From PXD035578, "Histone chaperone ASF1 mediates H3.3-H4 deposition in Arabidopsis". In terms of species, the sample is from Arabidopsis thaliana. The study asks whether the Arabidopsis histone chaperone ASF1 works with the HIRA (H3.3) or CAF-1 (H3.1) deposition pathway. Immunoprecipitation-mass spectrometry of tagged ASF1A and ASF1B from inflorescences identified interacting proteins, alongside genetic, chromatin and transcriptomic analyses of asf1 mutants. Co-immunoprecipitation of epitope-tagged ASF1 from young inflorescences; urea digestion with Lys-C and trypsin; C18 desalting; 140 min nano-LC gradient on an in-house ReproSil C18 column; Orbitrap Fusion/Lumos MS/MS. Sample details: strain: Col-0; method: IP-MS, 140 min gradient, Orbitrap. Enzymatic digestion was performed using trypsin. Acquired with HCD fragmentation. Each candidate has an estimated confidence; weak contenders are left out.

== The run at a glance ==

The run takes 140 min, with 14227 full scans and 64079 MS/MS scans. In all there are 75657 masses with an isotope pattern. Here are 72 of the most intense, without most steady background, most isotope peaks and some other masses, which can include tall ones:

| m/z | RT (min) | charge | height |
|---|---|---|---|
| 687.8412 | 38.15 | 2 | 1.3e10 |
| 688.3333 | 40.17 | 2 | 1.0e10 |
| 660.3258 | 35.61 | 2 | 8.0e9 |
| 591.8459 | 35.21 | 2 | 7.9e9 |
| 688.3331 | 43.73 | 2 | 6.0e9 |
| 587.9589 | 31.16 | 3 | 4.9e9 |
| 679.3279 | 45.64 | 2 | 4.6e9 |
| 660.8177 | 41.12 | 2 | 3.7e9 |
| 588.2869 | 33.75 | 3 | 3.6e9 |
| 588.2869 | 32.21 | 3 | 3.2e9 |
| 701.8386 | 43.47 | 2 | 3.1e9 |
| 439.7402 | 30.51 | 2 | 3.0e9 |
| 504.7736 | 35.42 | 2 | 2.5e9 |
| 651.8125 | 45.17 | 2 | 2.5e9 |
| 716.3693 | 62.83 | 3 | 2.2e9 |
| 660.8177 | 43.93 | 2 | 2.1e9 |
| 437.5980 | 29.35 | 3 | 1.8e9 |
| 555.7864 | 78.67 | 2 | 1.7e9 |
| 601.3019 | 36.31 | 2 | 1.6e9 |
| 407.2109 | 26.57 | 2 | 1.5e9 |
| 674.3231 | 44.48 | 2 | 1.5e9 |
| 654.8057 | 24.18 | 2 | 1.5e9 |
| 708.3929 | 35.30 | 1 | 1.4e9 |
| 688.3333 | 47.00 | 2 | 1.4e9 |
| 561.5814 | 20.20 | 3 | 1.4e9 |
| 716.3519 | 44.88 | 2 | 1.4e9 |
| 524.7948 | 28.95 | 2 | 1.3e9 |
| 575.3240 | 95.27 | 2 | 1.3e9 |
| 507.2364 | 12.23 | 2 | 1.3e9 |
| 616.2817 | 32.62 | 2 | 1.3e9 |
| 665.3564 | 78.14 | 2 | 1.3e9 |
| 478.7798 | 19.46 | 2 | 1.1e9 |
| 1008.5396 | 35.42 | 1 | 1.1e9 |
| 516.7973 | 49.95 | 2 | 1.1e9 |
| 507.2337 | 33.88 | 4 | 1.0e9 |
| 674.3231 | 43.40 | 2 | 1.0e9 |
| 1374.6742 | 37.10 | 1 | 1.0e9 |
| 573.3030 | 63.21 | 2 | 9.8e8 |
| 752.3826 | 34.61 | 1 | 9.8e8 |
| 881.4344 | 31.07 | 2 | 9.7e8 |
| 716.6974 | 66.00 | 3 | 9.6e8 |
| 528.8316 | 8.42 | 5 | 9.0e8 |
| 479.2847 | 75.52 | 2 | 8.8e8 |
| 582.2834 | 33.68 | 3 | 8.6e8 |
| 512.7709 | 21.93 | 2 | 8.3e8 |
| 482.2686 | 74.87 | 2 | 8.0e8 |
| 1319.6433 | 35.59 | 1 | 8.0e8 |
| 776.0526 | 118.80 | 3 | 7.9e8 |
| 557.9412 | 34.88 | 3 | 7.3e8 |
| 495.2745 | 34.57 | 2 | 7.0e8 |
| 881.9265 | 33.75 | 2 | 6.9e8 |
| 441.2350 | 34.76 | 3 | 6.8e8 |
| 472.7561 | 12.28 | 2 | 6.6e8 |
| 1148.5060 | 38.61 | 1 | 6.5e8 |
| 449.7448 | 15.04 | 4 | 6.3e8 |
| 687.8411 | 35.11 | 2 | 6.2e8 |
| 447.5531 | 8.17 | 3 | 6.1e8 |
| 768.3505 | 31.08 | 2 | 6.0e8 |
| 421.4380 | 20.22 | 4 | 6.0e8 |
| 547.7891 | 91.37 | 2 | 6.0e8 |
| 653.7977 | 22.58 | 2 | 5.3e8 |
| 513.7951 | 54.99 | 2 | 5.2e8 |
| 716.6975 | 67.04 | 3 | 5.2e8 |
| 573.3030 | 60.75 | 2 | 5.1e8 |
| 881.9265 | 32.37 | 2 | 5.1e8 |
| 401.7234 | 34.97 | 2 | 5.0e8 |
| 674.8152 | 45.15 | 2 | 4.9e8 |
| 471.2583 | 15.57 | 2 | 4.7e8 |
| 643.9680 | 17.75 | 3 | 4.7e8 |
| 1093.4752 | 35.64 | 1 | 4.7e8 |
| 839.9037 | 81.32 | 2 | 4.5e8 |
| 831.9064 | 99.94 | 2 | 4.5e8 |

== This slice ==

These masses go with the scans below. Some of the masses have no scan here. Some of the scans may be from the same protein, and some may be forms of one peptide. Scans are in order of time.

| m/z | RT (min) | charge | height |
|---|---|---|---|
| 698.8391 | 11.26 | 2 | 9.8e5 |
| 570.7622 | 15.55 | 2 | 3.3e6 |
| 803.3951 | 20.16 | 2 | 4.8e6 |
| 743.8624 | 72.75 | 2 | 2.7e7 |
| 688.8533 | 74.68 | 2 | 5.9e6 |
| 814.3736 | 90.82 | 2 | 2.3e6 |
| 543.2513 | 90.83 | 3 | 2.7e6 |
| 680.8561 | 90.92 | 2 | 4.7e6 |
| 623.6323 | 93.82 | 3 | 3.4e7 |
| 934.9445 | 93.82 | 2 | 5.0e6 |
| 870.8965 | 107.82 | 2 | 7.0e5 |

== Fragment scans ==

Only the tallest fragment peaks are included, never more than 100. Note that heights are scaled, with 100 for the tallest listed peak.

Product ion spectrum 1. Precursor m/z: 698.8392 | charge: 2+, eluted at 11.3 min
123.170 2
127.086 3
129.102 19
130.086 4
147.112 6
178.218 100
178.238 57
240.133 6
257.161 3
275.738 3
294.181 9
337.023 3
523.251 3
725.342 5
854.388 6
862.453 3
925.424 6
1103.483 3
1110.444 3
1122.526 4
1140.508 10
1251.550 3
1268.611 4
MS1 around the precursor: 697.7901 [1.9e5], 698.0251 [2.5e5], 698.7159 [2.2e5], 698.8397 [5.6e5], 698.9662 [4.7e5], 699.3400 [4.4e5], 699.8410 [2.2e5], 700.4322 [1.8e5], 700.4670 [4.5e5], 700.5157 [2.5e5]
Assignments:
y1: 147.112
y2: 294.181
y4: 523.251
y6: 725.342
y7: 854.388
y8: 925.424
y10: 1140.508
b2: 257.161
b10: 1103.483
y1-H2O: 129.102
y1-NH3: 130.086
y11-NH3: 1251.550
b2-NH3: 240.133
Interpretation: KQNTAETTNDFK [0.99]

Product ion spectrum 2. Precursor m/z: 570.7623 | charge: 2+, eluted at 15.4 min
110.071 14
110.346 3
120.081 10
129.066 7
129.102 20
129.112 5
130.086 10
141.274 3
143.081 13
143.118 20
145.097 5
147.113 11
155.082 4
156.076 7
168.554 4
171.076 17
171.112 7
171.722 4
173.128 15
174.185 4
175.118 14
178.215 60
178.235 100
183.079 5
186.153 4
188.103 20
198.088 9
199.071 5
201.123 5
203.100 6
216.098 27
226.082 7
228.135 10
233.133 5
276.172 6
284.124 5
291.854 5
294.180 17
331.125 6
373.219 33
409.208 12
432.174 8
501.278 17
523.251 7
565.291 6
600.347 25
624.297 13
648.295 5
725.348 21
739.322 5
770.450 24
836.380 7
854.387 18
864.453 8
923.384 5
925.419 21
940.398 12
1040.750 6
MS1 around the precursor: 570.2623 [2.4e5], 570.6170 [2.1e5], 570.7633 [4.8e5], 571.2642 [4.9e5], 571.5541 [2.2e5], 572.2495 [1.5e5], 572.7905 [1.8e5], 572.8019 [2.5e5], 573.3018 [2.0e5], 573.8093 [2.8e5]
Compared with scan 1, the neutral mass is about 256.15 Da lighter. Recurring here: that scan's y1, y2, y4, y6, y7 and y8.
Assignments:
y1: 147.113
y2: 294.180
y3: 409.208
y4: 523.251
y5: 624.297
y6: 725.348
y7: 854.387
y8: 925.419
b2: 216.098
y1-H2O: 129.102
y1-NH3: 130.086
y2-H2O: 276.172
y7-H2O: 836.380
b2-H2O: 198.088
b2-NH3: 199.071
a2: 188.103
int TND: 331.125
int TTND: 432.174
immonium F: 120.081
Interpretation: NTAETTNDFK [0.99]

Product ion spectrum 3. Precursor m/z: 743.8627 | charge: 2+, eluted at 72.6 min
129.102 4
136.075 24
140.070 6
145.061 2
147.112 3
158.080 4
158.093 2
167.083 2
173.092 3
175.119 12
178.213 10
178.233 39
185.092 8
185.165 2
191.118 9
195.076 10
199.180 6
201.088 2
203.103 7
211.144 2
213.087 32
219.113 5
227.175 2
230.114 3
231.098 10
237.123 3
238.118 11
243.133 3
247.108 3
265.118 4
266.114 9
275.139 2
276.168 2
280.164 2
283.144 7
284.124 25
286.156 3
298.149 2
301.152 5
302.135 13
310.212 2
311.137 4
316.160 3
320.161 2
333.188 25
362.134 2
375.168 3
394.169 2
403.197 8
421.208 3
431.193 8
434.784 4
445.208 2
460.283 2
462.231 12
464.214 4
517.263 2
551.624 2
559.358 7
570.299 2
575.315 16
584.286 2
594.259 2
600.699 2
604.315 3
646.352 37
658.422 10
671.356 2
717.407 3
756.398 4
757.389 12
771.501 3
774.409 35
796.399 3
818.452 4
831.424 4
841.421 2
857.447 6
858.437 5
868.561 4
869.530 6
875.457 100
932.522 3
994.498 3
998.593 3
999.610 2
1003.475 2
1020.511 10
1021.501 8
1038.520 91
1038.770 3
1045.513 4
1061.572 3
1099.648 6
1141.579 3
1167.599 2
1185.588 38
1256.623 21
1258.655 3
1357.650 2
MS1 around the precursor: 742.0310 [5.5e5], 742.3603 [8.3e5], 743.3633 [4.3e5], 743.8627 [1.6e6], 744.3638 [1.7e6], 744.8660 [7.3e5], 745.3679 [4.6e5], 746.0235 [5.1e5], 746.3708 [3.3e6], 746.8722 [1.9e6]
Assignments:
y1: 175.119
y2: 276.168
y3: 333.188
y4: 462.231
y5: 575.315
y6: 646.352
y7: 774.409
y8: 875.457
y9: 1038.520
y10: 1185.588
y11: 1256.623
b2: 231.098
b3: 302.135
y1-NH3: 158.093
y3-NH3: 316.160
y4-NH3: 445.208
y7-H2O: 756.398
y7-NH3: 757.389
y8-H2O: 857.447
y8-NH3: 858.437
y9-H2O: 1020.511
y9-NH3: 1021.501
b2-H2O: 213.087
b3-H2O: 284.124
b4-H2O: 431.193
b5-H2O: 594.259
a2: 203.103
int TA: 173.092
int AF-CO: 191.118
int AF: 219.113
int TQ: 230.114
int YT-CO: 237.123
int LE: 243.133
int YT-H2O: 247.108
int YT: 265.118
int FY-CO: 283.144
int TQA: 301.152
int FY: 311.137
int TAF: 320.161
int YTQA: 464.214
immonium Y: 136.075
Interpretation: ETAFYTQALEGTR [0.99]

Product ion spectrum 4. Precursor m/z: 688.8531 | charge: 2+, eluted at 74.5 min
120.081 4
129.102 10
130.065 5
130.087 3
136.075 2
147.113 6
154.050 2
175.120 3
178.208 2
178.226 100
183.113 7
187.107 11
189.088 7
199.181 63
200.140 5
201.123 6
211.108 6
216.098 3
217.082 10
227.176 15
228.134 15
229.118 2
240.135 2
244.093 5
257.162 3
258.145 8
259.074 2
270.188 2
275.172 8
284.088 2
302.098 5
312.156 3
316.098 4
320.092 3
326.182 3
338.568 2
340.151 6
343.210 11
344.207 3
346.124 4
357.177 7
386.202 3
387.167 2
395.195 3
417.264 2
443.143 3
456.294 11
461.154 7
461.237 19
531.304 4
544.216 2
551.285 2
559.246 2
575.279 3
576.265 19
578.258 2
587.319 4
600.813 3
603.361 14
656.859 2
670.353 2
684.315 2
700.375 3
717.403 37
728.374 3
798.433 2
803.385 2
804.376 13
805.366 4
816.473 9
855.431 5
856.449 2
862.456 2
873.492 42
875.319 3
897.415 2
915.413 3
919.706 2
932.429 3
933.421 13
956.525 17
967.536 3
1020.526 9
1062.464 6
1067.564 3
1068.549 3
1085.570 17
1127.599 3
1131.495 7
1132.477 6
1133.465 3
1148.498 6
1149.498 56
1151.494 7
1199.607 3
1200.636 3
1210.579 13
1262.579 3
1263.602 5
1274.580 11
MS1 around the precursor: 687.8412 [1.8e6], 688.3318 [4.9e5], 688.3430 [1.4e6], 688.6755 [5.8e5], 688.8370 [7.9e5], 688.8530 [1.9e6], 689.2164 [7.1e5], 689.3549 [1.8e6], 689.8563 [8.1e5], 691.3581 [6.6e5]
Assignments:
y2: 187.107
y3: 343.210
y4: 456.294
y5: 603.361
y6: 717.403
y7: 816.473
y8: 873.492
y9: 1020.526
y11: 1263.602
b2: 228.134
b3: 357.177
y3-NH3: 326.182
y6-NH3: 700.375
y9-CH4SO: 956.525
y10-CH4SO: 1085.570
b2-NH3: 211.108
b3-NH3: 340.151
a2: 200.140
int NFLR: 531.304
immonium F: 120.081
Interpretation: LNEM[Oxidation]GVNFLRPA [0.99]

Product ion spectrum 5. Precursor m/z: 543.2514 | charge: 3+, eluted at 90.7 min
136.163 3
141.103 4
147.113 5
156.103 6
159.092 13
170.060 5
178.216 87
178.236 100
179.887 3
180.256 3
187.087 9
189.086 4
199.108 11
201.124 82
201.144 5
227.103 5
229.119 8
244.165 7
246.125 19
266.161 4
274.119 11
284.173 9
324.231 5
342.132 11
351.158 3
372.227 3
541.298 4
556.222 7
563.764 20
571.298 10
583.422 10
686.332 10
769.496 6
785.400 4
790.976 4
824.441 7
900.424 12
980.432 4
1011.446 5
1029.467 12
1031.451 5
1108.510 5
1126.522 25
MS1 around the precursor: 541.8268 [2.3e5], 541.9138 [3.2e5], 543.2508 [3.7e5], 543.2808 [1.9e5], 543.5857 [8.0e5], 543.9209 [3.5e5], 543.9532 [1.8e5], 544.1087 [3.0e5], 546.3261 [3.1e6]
Assignments:
y1: 147.113
y2: 284.173
y4: 571.298
y5: 686.332
y6: 785.400
y7: 900.424
y8: 1029.467
y9: 1126.522
y9 2+: 563.764
b2: 229.119
y2-H2O: 266.161
y9-H2O: 1108.510
a2: 201.124
int PED: 342.132
immonium W: 159.092
Interpretation: DISWPEDVDWTHK [0.99]

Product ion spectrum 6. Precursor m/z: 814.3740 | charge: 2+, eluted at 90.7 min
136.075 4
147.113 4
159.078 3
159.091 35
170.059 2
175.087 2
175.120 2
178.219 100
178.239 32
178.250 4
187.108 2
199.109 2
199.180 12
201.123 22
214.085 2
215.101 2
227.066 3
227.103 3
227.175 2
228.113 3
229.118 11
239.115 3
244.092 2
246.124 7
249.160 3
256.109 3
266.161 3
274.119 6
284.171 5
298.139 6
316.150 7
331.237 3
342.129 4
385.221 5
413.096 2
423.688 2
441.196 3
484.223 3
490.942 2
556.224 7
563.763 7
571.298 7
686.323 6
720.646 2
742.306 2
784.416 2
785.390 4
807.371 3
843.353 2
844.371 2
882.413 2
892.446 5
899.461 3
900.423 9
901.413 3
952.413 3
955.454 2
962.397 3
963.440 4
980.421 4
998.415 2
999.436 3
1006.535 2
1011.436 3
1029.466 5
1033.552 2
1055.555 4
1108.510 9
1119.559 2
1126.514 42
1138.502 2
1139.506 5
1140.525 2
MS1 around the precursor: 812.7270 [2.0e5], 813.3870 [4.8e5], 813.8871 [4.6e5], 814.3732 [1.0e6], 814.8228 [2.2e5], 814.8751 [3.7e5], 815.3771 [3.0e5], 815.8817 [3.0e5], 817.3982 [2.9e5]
The same neutral mass as scan 5, in a different charge state and at about the same time. The peaks in common include that scan's y2, y4, y5, y6, y7, y8, y9 and y9 2+.
Assignments:
y1: 147.113
y2: 284.171
y3: 385.221
y4: 571.298
y5: 686.323
y6: 785.390
y7: 900.423
y8: 1029.466
y9: 1126.514
y9 2+: 563.763
b2: 229.118
b3: 316.150
b7: 843.353
y2-H2O: 266.161
y7-H2O: 882.413
y9-H2O: 1108.510
b3-H2O: 298.139
b4-H2O: 484.223
a2: 201.123
int DV-CO: 187.108
int PE-CO: 199.109
int DV: 215.101
int PE: 227.103
int TH: 239.115
int SW-CO: 246.124
int SW-H2O: 256.109
int SW: 274.119
int PED: 342.129
int PEDV: 441.196
int PEDVD: 556.224
int PEDVDW: 742.306
immonium W: 159.091
Interpretation: DISWPEDVDWTHK [0.99]

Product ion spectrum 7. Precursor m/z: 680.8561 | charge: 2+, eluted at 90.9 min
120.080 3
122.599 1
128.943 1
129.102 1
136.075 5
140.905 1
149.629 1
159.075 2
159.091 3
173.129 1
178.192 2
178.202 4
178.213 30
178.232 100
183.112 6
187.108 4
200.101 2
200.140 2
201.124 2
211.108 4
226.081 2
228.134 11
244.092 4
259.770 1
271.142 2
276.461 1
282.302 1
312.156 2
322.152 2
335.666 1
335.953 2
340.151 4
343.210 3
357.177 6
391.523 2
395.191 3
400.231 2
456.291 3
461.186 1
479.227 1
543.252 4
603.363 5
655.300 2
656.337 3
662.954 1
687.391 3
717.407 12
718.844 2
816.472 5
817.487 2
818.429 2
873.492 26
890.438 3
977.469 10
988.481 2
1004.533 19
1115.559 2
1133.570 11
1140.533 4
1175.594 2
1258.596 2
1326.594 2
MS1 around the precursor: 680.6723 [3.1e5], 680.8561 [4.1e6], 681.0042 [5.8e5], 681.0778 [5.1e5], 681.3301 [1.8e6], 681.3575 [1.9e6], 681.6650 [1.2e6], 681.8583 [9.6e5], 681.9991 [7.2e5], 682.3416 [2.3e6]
Compared with scan 4, this peptide measures about 15.99 Da lighter. Shared peaks include that scan's b3, y2, y3, y4, y5, y6, y7 and y8. Shifted by that mass: scan 4's y9 to 1004.533.
Assignments:
y2: 187.108
y3: 343.210
y4: 456.291
y5: 603.363
y6: 717.407
y7: 816.472
y8: 873.492
y9: 1004.533
y10: 1133.570
b2: 228.134
b3: 357.177
y7-NH3 2+: 400.231
y10-H2O: 1115.559
b2-NH3: 211.108
b3-NH3: 340.151
a2: 200.140
int GVN: 271.142
immonium F: 120.080
Interpretation: LNEMGVNFLRPA [0.99]

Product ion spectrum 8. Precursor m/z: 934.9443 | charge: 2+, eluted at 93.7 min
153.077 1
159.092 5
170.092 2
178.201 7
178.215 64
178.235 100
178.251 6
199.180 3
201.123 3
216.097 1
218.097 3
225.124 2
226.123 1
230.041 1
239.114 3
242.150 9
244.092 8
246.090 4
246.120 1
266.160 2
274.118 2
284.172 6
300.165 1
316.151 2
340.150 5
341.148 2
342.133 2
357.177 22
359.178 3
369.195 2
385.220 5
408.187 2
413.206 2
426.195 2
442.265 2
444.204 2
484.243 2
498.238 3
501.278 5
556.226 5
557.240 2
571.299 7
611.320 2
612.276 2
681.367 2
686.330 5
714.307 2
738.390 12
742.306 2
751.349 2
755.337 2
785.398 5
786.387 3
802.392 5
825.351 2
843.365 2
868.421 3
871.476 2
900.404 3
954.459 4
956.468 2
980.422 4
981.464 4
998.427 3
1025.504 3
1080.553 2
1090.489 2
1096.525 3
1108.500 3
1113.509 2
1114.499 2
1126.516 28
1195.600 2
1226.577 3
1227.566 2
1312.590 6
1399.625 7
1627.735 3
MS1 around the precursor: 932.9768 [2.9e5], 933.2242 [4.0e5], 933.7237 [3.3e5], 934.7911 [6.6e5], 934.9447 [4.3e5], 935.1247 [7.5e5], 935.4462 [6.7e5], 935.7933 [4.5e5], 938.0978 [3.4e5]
Relative to scan 6, this peptide measures about 241.14 Da heavier. The peaks in common include that scan's y2, y3, y4, y5, y6 and y9.
Assignments:
y2: 284.172
y3: 385.220
y4: 571.299
y5: 686.330
y6: 785.398
y9: 1126.516
y10: 1312.590
y11: 1399.625
y13: 1627.735
b2: 242.150
b3: 357.177
y2-H2O: 266.160
y9-H2O: 1108.500
b2-NH3: 225.124
b3-NH3: 340.150
int DIS: 316.151
int PED: 342.133
int PEDVD: 556.226
int PEDVDW: 742.306
immonium W: 159.092
Interpretation: LQDISWPEDVDWTHK [0.99]

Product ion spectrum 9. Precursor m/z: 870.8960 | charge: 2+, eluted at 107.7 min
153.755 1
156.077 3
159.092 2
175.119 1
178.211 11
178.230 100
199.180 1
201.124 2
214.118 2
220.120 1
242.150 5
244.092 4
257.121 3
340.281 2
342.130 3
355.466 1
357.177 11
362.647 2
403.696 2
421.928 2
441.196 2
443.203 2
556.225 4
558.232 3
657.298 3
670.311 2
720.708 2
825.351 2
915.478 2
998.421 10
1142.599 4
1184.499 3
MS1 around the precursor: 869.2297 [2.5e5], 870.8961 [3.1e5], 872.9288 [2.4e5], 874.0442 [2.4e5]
Relative to scan 8, this peptide measures about 128.10 Da lighter. Recurring here: that scan's b2 and b3. Moved by the same mass: scan 8's y2 to 156.077 (y1 here), y3 to 257.121 (y2 here), y4 to 443.203 (y3 here), y5 to 558.232 (y4 here), y6 to 657.298 (y5 here).
Assignments:
y1: 156.077
y2: 257.121
y3: 443.203
y4: 558.232
y5: 657.298
y8: 998.421
y9: 1184.499
b2: 242.150
b3: 357.177
int PED: 342.130
int PEDV: 441.196
int PEDVD: 556.225
immonium W: 159.092
Interpretation: LQDISWPEDVDWTH [0.99]

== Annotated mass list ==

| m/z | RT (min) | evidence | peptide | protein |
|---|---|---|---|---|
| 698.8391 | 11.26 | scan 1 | KQNTAETTNDFK | EBP2 |
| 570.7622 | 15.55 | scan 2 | NTAETTNDFK | EBP2 |
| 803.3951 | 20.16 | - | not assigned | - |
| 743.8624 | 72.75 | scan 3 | ETAFYTQALEGTR | EBP2 |
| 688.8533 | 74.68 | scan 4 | LNEM[Oxidation]GVNFLRPA | EBP2 |
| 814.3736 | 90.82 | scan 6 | DISWPEDVDWTHK | EBP2 |
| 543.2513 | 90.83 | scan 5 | DISWPEDVDWTHK | EBP2 |
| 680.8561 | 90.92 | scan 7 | LNEMGVNFLRPA | EBP2 |
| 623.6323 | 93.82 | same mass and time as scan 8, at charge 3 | LQDISWPEDVDWTHK | EBP2 |
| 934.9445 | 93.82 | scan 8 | LQDISWPEDVDWTHK | EBP2 |
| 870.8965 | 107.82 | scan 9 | LQDISWPEDVDWTH | EBP2 |

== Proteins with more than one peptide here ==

- Scans 1, 2, 3, 4, 5, 6, 7, 8 and 9: 7 peptides of Probable rRNA-processing protein EBP2 homolog (EBP2, Q9LUJ5). These scans cover residues 60-74, 94-106, 112-123 and 266-277 of its 293 residues.